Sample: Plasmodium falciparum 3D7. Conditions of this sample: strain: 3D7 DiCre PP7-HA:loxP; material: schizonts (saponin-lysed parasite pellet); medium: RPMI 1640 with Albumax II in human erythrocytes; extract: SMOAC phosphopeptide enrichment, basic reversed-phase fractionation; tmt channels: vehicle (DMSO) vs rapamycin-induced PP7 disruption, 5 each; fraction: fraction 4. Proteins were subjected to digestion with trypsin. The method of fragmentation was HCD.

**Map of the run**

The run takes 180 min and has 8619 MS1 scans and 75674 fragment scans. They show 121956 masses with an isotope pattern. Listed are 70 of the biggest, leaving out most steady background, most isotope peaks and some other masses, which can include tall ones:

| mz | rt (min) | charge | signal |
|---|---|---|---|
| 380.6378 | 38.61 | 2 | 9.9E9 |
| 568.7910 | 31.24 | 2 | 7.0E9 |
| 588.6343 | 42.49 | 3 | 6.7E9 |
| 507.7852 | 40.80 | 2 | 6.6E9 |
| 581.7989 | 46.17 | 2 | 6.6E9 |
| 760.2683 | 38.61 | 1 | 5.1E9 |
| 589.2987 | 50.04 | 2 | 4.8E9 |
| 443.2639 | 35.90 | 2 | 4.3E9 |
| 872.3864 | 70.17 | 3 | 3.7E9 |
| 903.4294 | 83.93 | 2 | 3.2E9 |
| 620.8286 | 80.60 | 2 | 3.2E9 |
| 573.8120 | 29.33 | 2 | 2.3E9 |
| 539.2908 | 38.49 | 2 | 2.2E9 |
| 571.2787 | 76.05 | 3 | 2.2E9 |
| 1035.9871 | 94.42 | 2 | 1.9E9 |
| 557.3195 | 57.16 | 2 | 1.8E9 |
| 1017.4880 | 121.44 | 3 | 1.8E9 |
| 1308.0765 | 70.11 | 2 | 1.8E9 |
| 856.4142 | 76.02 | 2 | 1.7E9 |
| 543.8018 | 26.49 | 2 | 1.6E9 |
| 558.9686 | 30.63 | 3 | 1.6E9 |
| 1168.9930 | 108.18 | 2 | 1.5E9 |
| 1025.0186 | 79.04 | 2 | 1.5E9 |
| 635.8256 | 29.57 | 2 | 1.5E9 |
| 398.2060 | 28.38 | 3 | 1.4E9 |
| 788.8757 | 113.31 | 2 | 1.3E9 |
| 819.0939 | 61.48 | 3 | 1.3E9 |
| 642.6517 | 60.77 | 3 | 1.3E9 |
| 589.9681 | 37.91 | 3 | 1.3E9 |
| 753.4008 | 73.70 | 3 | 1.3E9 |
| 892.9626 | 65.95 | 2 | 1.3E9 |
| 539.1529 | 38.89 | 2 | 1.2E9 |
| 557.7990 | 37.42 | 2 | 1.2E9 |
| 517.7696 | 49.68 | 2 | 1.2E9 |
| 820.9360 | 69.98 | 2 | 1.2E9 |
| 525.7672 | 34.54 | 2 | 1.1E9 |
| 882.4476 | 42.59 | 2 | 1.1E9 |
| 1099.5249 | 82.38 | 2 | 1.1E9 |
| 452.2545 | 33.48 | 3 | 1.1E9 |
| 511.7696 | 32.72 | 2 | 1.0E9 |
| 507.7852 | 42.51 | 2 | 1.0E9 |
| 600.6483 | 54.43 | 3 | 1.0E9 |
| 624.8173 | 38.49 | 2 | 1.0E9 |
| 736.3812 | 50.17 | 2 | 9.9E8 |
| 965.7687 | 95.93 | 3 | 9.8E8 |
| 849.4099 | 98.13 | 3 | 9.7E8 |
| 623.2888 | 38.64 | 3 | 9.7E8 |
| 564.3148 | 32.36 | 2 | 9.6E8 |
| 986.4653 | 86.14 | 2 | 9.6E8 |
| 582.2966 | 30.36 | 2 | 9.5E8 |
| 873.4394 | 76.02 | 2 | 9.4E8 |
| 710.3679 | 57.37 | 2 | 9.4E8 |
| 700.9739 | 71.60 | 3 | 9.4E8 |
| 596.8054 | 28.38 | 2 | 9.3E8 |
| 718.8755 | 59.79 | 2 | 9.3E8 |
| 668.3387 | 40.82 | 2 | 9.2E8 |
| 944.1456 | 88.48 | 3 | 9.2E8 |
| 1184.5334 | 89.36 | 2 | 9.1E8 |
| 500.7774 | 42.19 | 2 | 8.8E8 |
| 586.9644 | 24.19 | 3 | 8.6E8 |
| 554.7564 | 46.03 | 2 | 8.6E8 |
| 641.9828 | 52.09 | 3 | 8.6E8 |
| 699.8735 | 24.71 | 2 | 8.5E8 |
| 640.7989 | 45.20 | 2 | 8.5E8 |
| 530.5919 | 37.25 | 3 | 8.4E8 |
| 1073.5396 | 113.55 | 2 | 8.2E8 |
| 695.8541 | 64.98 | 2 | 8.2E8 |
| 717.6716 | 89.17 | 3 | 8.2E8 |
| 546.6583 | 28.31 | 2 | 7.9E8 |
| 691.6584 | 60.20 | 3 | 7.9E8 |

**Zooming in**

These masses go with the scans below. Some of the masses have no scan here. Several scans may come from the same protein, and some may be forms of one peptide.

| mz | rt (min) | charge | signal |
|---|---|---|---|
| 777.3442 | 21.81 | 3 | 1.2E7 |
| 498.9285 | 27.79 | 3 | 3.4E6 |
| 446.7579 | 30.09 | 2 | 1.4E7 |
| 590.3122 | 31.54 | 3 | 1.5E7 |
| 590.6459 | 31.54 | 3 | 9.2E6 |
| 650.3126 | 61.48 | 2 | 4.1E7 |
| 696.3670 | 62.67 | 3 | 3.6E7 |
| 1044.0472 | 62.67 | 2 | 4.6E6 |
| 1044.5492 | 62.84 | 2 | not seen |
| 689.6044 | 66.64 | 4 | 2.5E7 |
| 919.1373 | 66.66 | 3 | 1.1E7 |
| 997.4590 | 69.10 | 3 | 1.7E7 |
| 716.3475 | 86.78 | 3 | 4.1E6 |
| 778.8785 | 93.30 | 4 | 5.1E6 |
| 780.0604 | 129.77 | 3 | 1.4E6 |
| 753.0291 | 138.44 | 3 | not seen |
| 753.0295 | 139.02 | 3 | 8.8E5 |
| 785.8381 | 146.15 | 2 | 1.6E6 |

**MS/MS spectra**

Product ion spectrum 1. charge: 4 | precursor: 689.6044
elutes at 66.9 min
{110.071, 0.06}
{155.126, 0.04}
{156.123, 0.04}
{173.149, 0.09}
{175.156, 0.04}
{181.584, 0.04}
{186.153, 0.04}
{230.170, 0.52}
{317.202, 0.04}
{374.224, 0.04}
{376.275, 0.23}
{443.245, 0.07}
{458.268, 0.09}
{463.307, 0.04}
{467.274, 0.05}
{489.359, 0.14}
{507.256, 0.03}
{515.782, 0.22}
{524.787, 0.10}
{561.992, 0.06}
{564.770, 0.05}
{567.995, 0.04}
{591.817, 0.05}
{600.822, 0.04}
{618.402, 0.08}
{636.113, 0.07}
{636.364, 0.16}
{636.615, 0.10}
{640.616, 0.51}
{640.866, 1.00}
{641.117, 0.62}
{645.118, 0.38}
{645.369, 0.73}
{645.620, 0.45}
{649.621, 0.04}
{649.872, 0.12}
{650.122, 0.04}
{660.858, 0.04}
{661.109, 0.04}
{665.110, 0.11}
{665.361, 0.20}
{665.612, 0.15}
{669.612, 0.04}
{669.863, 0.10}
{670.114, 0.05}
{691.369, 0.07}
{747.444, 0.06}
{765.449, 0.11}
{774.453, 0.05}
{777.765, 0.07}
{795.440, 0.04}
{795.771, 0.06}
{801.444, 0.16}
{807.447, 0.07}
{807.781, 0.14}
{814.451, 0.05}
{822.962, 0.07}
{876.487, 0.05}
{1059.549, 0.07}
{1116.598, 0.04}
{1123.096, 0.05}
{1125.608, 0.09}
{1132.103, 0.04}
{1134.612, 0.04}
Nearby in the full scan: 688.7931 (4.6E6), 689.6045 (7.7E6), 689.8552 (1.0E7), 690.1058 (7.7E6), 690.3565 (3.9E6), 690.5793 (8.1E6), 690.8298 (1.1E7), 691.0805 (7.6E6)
Sequence: (tmt)-SGS(ph)K(tmt)DDIK(tmt)GGS(ph)EEEIK(tmt) [very high]
From: Acyl-CoA synthetase (PF3D7_1200700, Q8I638)
Interpreted peaks: 230.17 (intact tag), 317.20 (b_1), 374.22 (b_2), 376.28 (y_1), 443.25 (b_3-H3PO4), 458.27 (b_5-H3PO4++), 489.36 (y_2), 507.26 (b_5++), 515.78 (b_6-H3PO4++), 564.77 (b_6++), 618.40 (y_3), 665.11 (precursor-H3PO4++++), 665.36 (precursor-H3PO4++++ M+1), 665.61 (precursor-H3PO4++++ M+2), 747.44 (y_4), 765.45 (y_10-H3PO4++), 822.96 (y_11-H3PO4++), 876.49 (y_5), 1059.55 (y_8-H3PO4)

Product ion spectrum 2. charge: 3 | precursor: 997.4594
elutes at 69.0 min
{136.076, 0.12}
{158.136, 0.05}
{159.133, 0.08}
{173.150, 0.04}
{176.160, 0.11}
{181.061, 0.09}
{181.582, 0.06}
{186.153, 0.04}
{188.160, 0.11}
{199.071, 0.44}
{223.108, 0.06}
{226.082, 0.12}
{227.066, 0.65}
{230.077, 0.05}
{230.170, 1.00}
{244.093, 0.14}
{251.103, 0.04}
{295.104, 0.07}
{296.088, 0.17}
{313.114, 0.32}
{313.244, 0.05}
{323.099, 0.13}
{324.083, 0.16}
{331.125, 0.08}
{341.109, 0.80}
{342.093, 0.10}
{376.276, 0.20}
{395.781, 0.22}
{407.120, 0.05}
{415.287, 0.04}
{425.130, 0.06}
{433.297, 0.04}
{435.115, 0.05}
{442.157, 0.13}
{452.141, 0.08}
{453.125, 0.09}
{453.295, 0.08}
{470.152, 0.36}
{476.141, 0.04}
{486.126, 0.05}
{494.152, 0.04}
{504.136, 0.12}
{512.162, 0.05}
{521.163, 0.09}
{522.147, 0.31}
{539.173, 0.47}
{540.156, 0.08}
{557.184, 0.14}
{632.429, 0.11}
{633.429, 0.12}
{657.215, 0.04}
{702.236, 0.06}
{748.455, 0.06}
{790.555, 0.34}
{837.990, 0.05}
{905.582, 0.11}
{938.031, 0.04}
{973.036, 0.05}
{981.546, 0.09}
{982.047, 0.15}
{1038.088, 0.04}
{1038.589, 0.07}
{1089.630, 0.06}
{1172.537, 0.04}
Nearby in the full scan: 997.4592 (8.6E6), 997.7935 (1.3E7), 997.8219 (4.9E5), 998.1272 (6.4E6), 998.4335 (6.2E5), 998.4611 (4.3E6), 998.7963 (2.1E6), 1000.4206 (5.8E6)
Sequence: (ac)-S(ph)DNESYISAENNK(tmt)S(ph)DDGK(tmt)K(tmt) [high]
From: CRAL/TRIO domain-containing protein, putative (PF3D7_0920700, Q8I2U6)
Interpreted peaks: 136.08 (immonium Y), 227.07 (b_2-H3PO4), 230.17 (intact tag), 313.11 (internal-NES-H2O), 331.13 (internal-NES), 341.11 (b_3-H3PO4), 376.28 (y_1), 395.78 (y_3++), 453.30 (y_4++), 470.15 (b_4-H3PO4), 557.18 (b_5-H3PO4), 790.56 (y_3), 837.99 (y_9-H3PO4++), 905.58 (y_4), 938.03 (y_11-H3PO4++), 981.55 (y_12-H3PO4++), 982.05 (y_12-H3PO4++ M+1), 1038.09 (y_13-H3PO4++), 1038.59 (y_13-H3PO4++ M+1), 1089.63 (y_6-H3PO4)

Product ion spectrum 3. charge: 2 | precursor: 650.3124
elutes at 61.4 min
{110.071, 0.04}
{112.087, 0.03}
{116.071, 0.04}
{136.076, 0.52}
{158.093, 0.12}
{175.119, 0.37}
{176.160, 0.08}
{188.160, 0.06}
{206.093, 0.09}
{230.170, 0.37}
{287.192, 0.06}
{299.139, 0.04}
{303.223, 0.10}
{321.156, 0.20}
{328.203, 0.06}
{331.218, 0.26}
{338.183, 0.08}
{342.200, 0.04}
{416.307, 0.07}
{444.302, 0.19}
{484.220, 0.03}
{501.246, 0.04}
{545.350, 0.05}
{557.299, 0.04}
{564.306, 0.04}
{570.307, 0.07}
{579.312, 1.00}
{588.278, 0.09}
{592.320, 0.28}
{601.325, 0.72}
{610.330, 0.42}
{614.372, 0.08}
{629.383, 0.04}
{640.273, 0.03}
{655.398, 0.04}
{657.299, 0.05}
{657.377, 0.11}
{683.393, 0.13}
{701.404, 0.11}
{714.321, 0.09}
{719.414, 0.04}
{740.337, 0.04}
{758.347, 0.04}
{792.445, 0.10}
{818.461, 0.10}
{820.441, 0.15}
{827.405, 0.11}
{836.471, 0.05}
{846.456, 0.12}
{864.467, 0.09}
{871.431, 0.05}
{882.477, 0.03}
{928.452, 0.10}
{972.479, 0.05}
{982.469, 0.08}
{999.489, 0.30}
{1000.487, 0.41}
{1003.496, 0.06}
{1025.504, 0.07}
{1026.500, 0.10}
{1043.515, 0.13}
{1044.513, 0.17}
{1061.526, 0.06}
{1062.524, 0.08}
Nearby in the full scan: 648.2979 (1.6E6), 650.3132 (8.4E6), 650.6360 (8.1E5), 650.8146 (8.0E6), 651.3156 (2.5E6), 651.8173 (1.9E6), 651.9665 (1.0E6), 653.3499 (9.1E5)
Sequence: (tmt)-TITS(ph)SYYR [high]
From: Ras-related protein Rab-1B (PF3D7_0512600, A0A5K1K8H7)
Interpreted peaks: 112.09 (immonium R-NH3), 136.08 (immonium Y), 158.09 (y_1-NH3), 175.12 (y_1), 230.17 (intact tag), 303.22 (a_1), 321.16 (y_2-NH3), 331.22 (b_1), 338.18 (y_2), 416.31 (a_2), 444.30 (b_2), 484.22 (y_3-NH3), 501.25 (y_3), 545.35 (b_3), 588.28 (y_4), 601.33 (precursor-H3PO4++), 614.37 (b_4-H3PO4), 657.30 (y_5-H3PO4), 701.40 (b_5-H3PO4), 758.35 (y_6-H3PO4), 864.47 (b_6-H3PO4), 871.43 (y_7-H3PO4)

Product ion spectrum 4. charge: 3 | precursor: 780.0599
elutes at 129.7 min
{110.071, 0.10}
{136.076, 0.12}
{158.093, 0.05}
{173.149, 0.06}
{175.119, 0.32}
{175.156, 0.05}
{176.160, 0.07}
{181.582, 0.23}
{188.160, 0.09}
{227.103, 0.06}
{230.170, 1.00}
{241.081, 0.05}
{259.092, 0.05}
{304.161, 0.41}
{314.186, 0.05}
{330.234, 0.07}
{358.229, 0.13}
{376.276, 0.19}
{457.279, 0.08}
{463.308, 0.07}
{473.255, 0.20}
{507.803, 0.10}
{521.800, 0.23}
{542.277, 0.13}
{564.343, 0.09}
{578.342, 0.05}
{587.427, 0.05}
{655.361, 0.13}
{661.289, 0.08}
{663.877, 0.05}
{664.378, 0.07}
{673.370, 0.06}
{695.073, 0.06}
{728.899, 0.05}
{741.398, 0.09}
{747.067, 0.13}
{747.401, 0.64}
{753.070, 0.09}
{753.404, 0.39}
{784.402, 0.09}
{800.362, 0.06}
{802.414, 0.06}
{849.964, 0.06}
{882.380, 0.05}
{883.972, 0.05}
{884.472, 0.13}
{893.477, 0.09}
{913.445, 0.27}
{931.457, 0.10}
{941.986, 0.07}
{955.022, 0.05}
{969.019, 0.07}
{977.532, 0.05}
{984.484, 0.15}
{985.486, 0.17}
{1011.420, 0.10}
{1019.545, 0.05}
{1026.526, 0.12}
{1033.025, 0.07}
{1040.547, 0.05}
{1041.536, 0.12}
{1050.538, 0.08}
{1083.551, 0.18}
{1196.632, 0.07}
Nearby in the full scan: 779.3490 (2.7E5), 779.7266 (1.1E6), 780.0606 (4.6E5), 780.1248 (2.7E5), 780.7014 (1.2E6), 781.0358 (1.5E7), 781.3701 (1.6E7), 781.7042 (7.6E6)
Sequence: unidentified

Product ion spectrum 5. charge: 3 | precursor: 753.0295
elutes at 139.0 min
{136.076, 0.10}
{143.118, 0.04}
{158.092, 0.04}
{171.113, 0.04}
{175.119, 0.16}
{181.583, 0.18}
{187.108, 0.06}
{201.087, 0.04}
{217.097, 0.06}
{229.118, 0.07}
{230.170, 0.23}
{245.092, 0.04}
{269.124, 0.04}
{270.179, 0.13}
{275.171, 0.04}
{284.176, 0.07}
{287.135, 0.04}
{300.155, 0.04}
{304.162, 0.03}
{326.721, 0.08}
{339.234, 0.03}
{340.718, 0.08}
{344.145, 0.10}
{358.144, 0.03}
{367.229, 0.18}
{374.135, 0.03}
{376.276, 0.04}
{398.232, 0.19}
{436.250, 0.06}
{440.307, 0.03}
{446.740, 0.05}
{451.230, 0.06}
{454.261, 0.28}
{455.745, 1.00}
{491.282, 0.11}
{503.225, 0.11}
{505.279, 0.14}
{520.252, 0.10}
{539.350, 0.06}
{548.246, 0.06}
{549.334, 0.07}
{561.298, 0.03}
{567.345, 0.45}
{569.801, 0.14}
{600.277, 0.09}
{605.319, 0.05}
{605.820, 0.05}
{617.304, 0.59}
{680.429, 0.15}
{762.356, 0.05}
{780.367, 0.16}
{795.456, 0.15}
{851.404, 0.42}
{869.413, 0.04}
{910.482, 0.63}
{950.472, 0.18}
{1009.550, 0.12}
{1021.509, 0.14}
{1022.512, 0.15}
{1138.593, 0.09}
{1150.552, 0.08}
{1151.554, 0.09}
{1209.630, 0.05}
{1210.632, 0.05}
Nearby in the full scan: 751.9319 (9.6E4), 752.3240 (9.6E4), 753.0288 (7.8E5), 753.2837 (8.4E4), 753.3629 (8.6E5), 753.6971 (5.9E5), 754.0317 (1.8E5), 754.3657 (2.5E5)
Sequence: (tmt)-HSLIDDVEAVAYPS(ph)FER [very high]
From: Protein DJ-1 (PF3D7_0627500, C6KTB1)
Interpreted peaks: 136.08 (immonium Y), 143.12 (internal-AV-CO), 158.09 (y_1-NH3), 171.11 (internal-AV), 175.12 (y_1), 201.09 (internal-EA), 229.12 (internal-ID), 230.17 (intact tag), 275.17 (b_3-H2O++), 284.18 (b_3++), 287.14 (y_2-NH3), 300.16 (internal-VEA), 304.16 (y_2), 339.23 (a_1), 340.72 (b_4++), 344.15 (internal-IDD), 358.14 (y_5++), 367.23 (b_1), 398.23 (b_5++), 436.25 (b_2-H2O), 446.74 (b_6-H2O++), 451.23 (y_3), 454.26 (b_2), 455.75 (b_6++), 505.28 (b_7++), 520.25 (y_4-H3PO4), 539.35 (a_3), 549.33 (b_3-H2O), 567.35 (b_3), 569.80 (b_8++), 605.32 (b_9++), 605.82 (b_9++ M+1), 617.30 (y_5-H3PO4), 680.43 (b_4), 780.37 (y_6-H3PO4), 795.46 (b_5), 851.40 (y_7-H3PO4), 910.48 (b_6), 950.47 (y_8-H3PO4), 1009.55 (b_7), 1021.51 (y_9-H3PO4), 1022.51 (y_9-H3PO4 M+1), 1138.59 (b_8), 1150.55 (y_10-H3PO4), 1151.55 (y_10-H3PO4 M+1), 1209.63 (b_9), 1210.63 (b_9 M+1)

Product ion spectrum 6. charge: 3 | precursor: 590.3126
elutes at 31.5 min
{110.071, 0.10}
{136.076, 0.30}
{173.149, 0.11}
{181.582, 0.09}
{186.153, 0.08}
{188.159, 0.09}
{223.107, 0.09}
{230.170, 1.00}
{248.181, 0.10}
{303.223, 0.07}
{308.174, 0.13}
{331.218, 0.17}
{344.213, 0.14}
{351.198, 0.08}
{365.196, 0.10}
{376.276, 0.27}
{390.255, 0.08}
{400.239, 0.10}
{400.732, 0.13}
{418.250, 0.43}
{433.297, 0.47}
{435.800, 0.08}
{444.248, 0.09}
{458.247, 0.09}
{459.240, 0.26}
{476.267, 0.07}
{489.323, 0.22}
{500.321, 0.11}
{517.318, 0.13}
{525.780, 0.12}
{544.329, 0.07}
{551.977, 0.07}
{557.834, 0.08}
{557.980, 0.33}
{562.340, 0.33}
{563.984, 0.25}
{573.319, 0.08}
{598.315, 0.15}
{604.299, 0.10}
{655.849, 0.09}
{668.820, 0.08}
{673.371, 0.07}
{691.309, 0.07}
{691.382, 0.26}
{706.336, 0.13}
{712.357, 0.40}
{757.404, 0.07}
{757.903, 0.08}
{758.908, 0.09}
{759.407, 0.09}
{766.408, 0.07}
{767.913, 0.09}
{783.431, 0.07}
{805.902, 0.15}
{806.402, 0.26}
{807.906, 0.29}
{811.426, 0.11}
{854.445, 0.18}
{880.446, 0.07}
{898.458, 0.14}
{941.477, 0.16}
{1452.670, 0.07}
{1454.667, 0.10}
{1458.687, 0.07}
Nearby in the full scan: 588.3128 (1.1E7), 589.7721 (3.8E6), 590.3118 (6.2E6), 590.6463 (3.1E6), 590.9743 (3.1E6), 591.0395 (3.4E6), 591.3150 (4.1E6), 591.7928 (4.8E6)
Sequence: (tmt)-NDRNVSYEEGK(tmt) [very high]
From: Ras-related protein Rab-1B (PF3D7_0512600, A0A5K1K8H7)
Interpreted peaks: 136.08 (immonium Y), 230.17 (intact tag), 308.17 (b_3++), 344.21 (b_1), 365.20 (b_4++), 376.28 (y_1), 433.30 (y_2), 458.25 (b_6++), 459.24 (b_2), 544.33 (y_3-H2O), 562.34 (y_3), 598.32 (b_3-NH3), 604.30 (b_8++), 655.85 (y_9++), 668.82 (b_9++), 673.37 (y_4-H2O), 691.38 (y_4), 712.36 (b_4-NH3), 811.43 (b_5-NH3), 854.45 (y_5), 898.46 (b_6-NH3), 941.48 (y_6)

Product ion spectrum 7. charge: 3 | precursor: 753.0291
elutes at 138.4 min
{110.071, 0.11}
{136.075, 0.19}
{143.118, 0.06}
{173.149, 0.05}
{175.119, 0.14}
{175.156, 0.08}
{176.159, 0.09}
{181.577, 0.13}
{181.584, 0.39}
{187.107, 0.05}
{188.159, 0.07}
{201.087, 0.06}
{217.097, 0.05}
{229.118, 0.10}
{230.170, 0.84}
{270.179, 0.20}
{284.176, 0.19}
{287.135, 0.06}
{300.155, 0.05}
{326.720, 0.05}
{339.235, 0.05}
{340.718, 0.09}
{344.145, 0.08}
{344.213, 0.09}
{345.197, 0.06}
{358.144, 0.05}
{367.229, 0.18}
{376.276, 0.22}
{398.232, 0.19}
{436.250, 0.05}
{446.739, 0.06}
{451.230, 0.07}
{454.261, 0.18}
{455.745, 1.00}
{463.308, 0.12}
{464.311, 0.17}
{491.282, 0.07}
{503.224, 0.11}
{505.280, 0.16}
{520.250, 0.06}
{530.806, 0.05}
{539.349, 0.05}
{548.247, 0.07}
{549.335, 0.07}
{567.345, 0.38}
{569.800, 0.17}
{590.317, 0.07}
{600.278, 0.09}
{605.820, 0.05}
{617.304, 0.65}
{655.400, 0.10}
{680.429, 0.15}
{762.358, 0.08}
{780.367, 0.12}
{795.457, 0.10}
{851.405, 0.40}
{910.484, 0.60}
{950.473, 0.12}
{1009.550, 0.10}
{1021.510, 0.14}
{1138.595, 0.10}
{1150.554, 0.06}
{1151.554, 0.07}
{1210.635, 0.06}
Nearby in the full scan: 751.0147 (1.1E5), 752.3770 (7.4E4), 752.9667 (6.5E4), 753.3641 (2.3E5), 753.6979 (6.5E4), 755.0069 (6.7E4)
The same precursor as scan 5. The peaks in common include that scan's b_6++, b_7, b_7++, b_8, b_8++, y_1, y_3 and y_5++.
Sequence: (tmt)-HSLIDDVEAVAYPS(ph)FER [very high]
From: Protein DJ-1 (PF3D7_0627500, C6KTB1)
Interpreted peaks: 110.07 (immonium H), 136.08 (immonium Y), 175.12 (y_1), 201.09 (internal-EA), 229.12 (internal-ID), 230.17 (intact tag), 284.18 (b_3++), 287.14 (y_2-NH3), 300.16 (internal-VEA), 339.24 (a_1), 340.72 (b_4++), 344.15 (internal-IDD), 358.14 (y_5++), 367.23 (b_1), 398.23 (b_5++), 436.25 (b_2-H2O), 446.74 (b_6-H2O++), 451.23 (y_3), 454.26 (b_2), 455.75 (b_6++), 505.28 (b_7++), 520.25 (y_4-H3PO4), 539.35 (a_3), 549.34 (b_3-H2O), 567.35 (b_3), 569.80 (b_8++), 617.30 (y_5-H3PO4), 680.43 (b_4), 780.37 (y_6-H3PO4), 795.46 (b_5), 851.41 (y_7-H3PO4), 910.48 (b_6), 950.47 (y_8-H3PO4), 1009.55 (b_7), 1021.51 (y_9-H3PO4), 1138.60 (b_8), 1150.55 (y_10-H3PO4), 1151.55 (y_10-H3PO4 M+1)

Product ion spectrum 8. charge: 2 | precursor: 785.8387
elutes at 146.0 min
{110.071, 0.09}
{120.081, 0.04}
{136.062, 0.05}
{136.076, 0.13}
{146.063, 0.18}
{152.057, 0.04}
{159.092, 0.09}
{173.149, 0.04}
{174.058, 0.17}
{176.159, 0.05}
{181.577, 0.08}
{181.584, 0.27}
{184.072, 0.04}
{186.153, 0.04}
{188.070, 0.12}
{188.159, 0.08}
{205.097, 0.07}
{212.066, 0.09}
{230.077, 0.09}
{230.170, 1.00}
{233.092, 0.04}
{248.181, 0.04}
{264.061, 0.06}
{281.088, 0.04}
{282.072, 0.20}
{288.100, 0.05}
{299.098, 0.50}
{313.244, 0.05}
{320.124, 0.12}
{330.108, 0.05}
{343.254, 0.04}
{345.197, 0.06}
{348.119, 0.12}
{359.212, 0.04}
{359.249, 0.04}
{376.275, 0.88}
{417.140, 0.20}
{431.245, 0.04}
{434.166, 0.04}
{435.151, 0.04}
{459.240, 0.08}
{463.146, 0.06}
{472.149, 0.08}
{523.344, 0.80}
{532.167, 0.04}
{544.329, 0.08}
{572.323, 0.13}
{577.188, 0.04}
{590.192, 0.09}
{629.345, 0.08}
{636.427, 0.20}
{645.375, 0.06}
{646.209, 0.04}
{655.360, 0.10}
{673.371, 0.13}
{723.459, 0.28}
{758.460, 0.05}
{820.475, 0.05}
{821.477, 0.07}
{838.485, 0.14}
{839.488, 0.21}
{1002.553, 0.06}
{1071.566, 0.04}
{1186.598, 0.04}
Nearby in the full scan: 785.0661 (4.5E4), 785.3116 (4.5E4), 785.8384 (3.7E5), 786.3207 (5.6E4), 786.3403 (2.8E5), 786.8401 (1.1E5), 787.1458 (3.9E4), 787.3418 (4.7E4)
Sequence: (ac)-MNDS(ph)YDSLFK(tmt) [high]; else (ac)-MNDSY(ph)DSLFK(tmt) [very low]
Localization is not certain.
From: Ras-related protein Rab-1B (PF3D7_0512600, A0A5K1K8H7)
Interpreted peaks (top candidate): 120.08 (immonium F), 136.08 (immonium Y), 146.06 (a_1), 174.06 (b_1), 230.17 (intact tag), 288.10 (b_2), 359.25 (y_1-NH3), 376.28 (y_1), 472.15 (b_4-H3PO4), 523.34 (y_2), 636.43 (y_3), 723.46 (y_4), 820.48 (y_5-H2O), 838.49 (y_5)

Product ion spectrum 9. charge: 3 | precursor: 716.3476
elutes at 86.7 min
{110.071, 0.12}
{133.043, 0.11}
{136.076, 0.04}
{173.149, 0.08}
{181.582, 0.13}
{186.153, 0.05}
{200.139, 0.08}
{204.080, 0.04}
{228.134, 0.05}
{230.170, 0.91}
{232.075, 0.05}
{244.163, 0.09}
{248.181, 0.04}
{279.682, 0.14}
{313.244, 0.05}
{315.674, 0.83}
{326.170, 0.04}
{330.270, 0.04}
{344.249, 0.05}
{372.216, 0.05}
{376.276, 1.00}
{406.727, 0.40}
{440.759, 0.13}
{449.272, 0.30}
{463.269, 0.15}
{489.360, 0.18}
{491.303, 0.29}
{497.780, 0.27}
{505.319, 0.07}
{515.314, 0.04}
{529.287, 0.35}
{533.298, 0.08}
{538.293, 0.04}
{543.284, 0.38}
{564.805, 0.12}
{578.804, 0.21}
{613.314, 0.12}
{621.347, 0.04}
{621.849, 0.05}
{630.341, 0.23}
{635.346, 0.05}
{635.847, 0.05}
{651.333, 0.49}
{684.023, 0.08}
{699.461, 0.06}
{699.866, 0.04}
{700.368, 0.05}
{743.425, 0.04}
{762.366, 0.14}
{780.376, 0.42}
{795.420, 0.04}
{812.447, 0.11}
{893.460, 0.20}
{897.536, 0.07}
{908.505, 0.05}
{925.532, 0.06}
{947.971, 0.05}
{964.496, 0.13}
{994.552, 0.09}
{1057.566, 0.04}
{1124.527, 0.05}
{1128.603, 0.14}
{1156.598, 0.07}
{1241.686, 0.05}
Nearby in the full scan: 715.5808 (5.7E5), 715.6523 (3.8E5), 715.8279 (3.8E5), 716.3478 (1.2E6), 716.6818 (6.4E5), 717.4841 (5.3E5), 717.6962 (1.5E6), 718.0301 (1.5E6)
Sequence: (tmt)-REDIS(ph)LC(cam)ALEC(cam)DK(tmt) [very high]
From: Acyl-CoA synthetase (PF3D7_1200700, Q8I638)
Interpreted peaks: 133.04 (immonium C(cam)), 204.08 (internal-C(cam)A-CO), 230.17 (intact tag), 232.08 (internal-C(cam)A), 315.67 (b_3++), 326.17 (y_3++), 372.22 (b_4++), 376.28 (y_1), 406.73 (b_5-H3PO4++), 463.27 (b_6-H3PO4++), 491.30 (y_2), 515.31 (b_2), 543.28 (b_7-H3PO4++), 578.80 (b_8-H3PO4++), 613.31 (b_3-NH3), 630.34 (b_3), 635.35 (b_9-H3PO4++), 635.85 (b_9-H3PO4++ M+1), 651.33 (y_3), 699.87 (b_10-H3PO4++), 700.37 (b_10-H3PO4++ M+1), 743.43 (b_4), 762.37 (y_4-H2O), 780.38 (y_4), 812.45 (b_5-H3PO4), 893.46 (y_5), 925.53 (b_6-H3PO4), 964.50 (y_6), 1124.53 (y_7), 1156.60 (b_8-H3PO4)

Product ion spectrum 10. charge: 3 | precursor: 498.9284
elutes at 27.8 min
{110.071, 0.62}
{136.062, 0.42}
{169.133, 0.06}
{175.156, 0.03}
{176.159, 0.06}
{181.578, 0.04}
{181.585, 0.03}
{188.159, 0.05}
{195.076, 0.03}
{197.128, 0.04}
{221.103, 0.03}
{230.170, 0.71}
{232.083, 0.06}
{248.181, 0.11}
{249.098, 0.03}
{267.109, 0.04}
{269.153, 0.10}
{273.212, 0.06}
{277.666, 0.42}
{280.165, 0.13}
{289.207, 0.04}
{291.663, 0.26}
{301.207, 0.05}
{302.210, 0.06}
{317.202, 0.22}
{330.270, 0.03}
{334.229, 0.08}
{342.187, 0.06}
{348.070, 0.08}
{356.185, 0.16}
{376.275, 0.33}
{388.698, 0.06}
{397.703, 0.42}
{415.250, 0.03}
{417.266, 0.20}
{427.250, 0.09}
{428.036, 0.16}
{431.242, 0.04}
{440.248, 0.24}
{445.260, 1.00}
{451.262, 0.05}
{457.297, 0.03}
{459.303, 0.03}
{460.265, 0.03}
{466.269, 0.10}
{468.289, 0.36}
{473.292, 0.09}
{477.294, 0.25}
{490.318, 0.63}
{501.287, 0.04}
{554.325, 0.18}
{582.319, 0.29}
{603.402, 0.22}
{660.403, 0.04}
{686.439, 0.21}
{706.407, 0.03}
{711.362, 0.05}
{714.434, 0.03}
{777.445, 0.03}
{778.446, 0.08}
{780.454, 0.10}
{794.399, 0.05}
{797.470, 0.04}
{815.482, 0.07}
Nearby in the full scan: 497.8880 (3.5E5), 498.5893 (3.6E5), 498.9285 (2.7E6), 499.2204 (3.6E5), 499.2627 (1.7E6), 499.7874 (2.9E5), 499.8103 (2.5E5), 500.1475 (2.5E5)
Sequence: (tmt)-SQHET(ph)INK(tmt) [very high]
From: Ras-related protein Rab-1B (PF3D7_0512600, A0A5K1K8H7)
Interpreted peaks: 110.07 (immonium H), 230.17 (intact tag), 249.10 (internal-HE-H2O), 267.11 (internal-HE), 289.21 (a_1), 291.66 (b_3++), 317.20 (b_1), 356.19 (b_4++), 376.28 (y_1), 397.70 (b_5-H3PO4++), 417.27 (a_2), 427.25 (b_2-H2O), 445.26 (b_2), 466.27 (precursor-H3PO4+++), 473.29 (y_2-NH3), 490.32 (y_2), 554.33 (a_3), 582.32 (b_3), 603.40 (y_3), 686.44 (y_4-H3PO4), 711.36 (b_4), 794.40 (b_5-H3PO4), 815.48 (y_5-H3PO4)

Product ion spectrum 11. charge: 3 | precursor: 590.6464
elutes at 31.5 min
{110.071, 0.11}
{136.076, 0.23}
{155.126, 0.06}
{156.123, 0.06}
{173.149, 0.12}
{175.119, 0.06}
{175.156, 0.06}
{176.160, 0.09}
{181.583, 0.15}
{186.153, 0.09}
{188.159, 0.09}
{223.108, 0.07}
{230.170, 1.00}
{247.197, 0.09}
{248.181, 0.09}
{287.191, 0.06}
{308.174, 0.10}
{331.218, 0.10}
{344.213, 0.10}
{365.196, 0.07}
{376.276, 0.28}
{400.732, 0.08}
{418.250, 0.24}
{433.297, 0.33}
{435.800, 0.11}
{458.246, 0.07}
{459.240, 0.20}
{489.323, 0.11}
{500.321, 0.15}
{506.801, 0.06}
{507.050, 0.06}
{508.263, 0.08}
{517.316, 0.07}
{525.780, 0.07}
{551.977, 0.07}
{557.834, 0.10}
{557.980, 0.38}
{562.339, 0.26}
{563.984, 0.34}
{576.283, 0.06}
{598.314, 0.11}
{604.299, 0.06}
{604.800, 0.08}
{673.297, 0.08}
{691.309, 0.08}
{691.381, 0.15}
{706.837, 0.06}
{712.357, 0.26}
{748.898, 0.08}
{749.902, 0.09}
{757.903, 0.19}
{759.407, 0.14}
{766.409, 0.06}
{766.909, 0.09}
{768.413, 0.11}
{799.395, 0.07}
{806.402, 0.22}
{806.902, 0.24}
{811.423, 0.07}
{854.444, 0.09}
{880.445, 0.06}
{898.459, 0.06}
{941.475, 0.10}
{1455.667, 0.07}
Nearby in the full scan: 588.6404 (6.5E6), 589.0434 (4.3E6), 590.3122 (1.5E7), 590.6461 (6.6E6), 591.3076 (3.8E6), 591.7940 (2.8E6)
Sequence: (tmt)-NDRNVSYEEGK(tmt) via the M+1 peak [very high]
From: Ras-related protein Rab-1B (PF3D7_0512600, A0A5K1K8H7)
Interpreted peaks: 136.08 (immonium Y), 230.17 (intact tag), 308.17 (b_3++), 344.21 (b_1), 365.20 (b_4++), 376.28 (y_1), 433.30 (y_2), 458.25 (b_6++), 459.24 (b_2), 562.34 (y_3), 598.31 (b_3-NH3), 604.30 (b_8++), 604.80 (b_8++ M+1), 691.38 (y_4), 712.36 (b_4-NH3), 811.42 (b_5-NH3), 854.44 (y_5), 898.46 (b_6-NH3), 941.48 (y_6)

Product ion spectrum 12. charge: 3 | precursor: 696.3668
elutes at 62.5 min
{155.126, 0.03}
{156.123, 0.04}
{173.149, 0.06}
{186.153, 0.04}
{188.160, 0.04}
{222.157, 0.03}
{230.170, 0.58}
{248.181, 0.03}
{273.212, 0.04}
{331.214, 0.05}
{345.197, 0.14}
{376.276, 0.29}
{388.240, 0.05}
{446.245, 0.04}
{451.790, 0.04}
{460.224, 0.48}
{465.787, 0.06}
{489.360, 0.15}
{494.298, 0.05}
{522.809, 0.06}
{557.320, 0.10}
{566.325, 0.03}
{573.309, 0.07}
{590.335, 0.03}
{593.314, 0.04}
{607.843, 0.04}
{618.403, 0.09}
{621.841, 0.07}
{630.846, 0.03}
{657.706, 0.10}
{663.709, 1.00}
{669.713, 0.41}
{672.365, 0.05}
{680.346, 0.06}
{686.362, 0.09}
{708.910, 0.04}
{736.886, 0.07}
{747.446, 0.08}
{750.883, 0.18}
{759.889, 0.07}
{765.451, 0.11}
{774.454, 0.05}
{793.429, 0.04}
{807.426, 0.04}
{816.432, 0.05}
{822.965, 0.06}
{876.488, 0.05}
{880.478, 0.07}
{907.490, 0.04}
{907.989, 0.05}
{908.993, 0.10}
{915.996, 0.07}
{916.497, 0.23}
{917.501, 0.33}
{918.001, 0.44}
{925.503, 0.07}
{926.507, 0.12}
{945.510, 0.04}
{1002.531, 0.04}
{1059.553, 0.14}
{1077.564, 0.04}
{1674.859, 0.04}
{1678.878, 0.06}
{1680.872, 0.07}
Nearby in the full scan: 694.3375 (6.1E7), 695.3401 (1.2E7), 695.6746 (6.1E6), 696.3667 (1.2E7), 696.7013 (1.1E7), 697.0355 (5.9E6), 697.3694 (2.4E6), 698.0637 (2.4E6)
Against scan 1, this peptide measures about 668.31 Da lighter. Shared peaks include that scan's y_1, y_2, y_3, y_4 and y_5.
Sequence: (tmt)-DDIK(tmt)GGS(ph)EEEIK(tmt) [very high]
From: Acyl-CoA synthetase (PF3D7_1200700, Q8I638)
Interpreted peaks: 230.17 (intact tag), 345.20 (b_1), 376.28 (y_1), 460.22 (b_2), 465.79 (b_4++), 489.36 (y_2), 494.30 (b_5++), 522.81 (b_6++), 557.32 (b_7-H3PO4++), 573.31 (b_3), 618.40 (y_3), 621.84 (b_8-H3PO4++), 663.71 (precursor-H3PO4+++), 686.36 (b_9-H3PO4++), 708.91 (y_9-H3PO4++), 747.45 (y_4), 750.88 (b_10-H3PO4++), 765.45 (y_10-H3PO4++), 807.43 (b_11-H3PO4++), 822.97 (y_11-H3PO4++), 876.49 (y_5), 945.51 (y_6-H3PO4), 1002.53 (y_7-H3PO4), 1059.55 (y_8-H3PO4)

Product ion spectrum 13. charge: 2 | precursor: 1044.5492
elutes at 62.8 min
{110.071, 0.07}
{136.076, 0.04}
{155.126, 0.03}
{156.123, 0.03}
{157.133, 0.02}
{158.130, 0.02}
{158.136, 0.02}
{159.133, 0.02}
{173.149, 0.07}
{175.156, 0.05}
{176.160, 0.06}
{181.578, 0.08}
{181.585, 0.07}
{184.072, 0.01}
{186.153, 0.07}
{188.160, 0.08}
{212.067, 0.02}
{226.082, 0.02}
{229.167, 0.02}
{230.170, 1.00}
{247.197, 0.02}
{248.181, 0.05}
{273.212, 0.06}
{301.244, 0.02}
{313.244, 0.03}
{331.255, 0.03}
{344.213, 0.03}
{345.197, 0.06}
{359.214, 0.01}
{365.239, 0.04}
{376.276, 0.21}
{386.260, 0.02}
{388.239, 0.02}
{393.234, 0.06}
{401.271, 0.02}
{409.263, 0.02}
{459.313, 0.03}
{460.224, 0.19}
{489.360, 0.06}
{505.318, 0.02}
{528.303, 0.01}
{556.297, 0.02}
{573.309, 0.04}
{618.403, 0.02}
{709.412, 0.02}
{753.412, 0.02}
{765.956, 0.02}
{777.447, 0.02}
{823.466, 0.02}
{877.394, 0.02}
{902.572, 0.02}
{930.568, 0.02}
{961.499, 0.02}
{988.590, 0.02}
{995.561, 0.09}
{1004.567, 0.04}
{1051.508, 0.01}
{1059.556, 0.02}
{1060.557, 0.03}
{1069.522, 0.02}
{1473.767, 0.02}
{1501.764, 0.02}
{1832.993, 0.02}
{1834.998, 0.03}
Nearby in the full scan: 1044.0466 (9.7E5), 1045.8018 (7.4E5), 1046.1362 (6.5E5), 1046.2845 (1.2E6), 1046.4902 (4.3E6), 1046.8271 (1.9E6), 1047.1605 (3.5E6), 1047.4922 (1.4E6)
Sequence: (tmt)-DDIK(tmt)GGS(ph)EEEIK(tmt) via the M+1 peak [very high]
From: Acyl-CoA synthetase (PF3D7_1200700, Q8I638)
Interpreted peaks: 230.17 (intact tag), 345.20 (b_1), 376.28 (y_1), 460.22 (b_2), 489.36 (y_2), 573.31 (b_3), 618.40 (y_3), 902.57 (a_4), 930.57 (b_4), 1059.56 (y_8-H3PO4), 1060.56 (y_8-H3PO4 M+1)

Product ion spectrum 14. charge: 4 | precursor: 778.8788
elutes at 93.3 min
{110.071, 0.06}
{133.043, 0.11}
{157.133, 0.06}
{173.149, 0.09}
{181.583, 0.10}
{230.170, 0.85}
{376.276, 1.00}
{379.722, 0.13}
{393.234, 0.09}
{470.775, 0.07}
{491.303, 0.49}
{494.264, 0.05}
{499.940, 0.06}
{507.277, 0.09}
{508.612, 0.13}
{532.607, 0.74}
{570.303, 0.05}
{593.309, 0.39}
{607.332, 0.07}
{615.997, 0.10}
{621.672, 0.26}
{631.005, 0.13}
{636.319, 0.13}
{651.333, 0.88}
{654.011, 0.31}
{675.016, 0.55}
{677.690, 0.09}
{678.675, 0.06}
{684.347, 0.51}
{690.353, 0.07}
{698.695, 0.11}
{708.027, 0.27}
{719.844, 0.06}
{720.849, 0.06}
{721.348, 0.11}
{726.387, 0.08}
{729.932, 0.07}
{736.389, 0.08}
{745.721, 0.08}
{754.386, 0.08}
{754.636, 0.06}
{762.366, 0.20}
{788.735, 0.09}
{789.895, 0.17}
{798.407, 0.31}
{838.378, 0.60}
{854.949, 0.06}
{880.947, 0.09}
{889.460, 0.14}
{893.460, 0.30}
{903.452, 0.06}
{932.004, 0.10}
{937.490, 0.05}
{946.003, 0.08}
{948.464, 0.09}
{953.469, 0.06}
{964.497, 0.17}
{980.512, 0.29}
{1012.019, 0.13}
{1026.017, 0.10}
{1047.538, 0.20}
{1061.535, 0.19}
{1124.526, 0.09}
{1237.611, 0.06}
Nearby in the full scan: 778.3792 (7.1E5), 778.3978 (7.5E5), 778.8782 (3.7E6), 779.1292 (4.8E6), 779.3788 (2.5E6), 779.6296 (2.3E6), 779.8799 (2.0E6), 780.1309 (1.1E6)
Relative to scan 9, the neutral mass is about 965.47 Da heavier. The peaks in common include that scan's y_1, y_2, y_3, y_5, y_6 and y_7. Shifted by that mass, divided by the ion's charge: scan 9's b_3++ to 798.41 (b_9++ here), b_4++ to 854.95 (b_10++ here).
Sequence: (tmt)-YNESDK(tmt)REDIS(ph)LC(cam)ALEC(cam)DK(tmt) [very high]
From: Acyl-CoA synthetase (PF3D7_1200700, Q8I638)
Interpreted peaks: 133.04 (immonium C(cam)), 230.17 (intact tag), 376.28 (y_1), 393.23 (b_1), 491.30 (y_2), 494.26 (b_8+++), 507.28 (b_2), 532.61 (b_9+++), 570.30 (b_10+++), 636.32 (b_3), 651.33 (y_3), 754.39 (precursor-H3PO4++++), 754.64 (precursor-H3PO4++++ M+1), 762.37 (y_4-H2O), 789.90 (b_9-NH3++), 798.41 (b_9++), 838.38 (b_5), 854.95 (b_10++), 889.46 (b_11-H3PO4++), 893.46 (y_5), 946.00 (b_12-H3PO4++), 964.50 (y_6), 1026.02 (b_13-H3PO4++), 1061.54 (b_14-H3PO4++), 1124.53 (y_7), 1237.61 (y_8)

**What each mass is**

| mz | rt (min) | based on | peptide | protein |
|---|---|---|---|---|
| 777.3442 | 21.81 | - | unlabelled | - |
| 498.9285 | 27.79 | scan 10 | (tmt)-SQHET(ph)INK(tmt) | Ras-related protein Rab-1B (A0A5K1K8H7) |
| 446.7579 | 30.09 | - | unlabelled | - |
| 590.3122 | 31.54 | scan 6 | (tmt)-NDRNVSYEEGK(tmt) | Ras-related protein Rab-1B (A0A5K1K8H7) |
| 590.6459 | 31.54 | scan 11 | (tmt)-NDRNVSYEEGK(tmt) via the M+1 peak | Ras-related protein Rab-1B (A0A5K1K8H7) |
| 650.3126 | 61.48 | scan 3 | (tmt)-TITS(ph)SYYR | Ras-related protein Rab-1B (A0A5K1K8H7) |
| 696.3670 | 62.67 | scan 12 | (tmt)-DDIK(tmt)GGS(ph)EEEIK(tmt) | Acyl-CoA synthetase (Q8I638) |
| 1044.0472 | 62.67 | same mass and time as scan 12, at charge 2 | (tmt)-DDIK(tmt)GGS(ph)EEEIK(tmt) | Acyl-CoA synthetase (Q8I638) |
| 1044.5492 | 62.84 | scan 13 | (tmt)-DDIK(tmt)GGS(ph)EEEIK(tmt) via the M+1 peak | Acyl-CoA synthetase (Q8I638) |
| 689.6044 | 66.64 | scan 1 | (tmt)-SGS(ph)K(tmt)DDIK(tmt)GGS(ph)EEEIK(tmt) | Acyl-CoA synthetase (Q8I638) |
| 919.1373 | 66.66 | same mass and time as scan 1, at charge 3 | (tmt)-SGS(ph)K(tmt)DDIK(tmt)GGS(ph)EEEIK(tmt) | Acyl-CoA synthetase (Q8I638) |
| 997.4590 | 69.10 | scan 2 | (ac)-S(ph)DNESYISAENNK(tmt)S(ph)DDGK(tmt)K(tmt) | CRAL/TRIO domain-containing protein, putative (Q8I2U6) |
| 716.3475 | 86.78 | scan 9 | (tmt)-REDIS(ph)LC(cam)ALEC(cam)DK(tmt) | Acyl-CoA synthetase (Q8I638) |
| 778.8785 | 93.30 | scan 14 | (tmt)-YNESDK(tmt)REDIS(ph)LC(cam)ALEC(cam)DK(tmt) | Acyl-CoA synthetase (Q8I638) |
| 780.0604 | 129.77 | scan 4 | unlabelled | - |
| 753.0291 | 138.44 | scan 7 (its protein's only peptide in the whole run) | (tmt)-HSLIDDVEAVAYPS(ph)FER | Protein DJ-1 (C6KTB1) (rests on one peptide) |
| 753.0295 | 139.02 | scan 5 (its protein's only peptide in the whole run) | (tmt)-HSLIDDVEAVAYPS(ph)FER | Protein DJ-1 (C6KTB1) (rests on one peptide) |
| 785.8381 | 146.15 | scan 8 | (ac)-MNDS(ph)YDSLFK(tmt) (site uncertain) | Ras-related protein Rab-1B (A0A5K1K8H7) |

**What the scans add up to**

- Scans 1, 9, 12, 13 and 14: 4 peptides of Acyl-CoA synthetase (PF3D7_1200700, Q8I638). These scans cover residues 237-255 and 809-824 of its 926 residues.
- Scans 3, 6, 8, 10 and 11: 4 peptides of Ras-related protein Rab-1B (PF3D7_0512600, A0A5K1K8H7). These scans cover residues 1-10, 72-79, 127-137 and 173-180 of its 200 residues.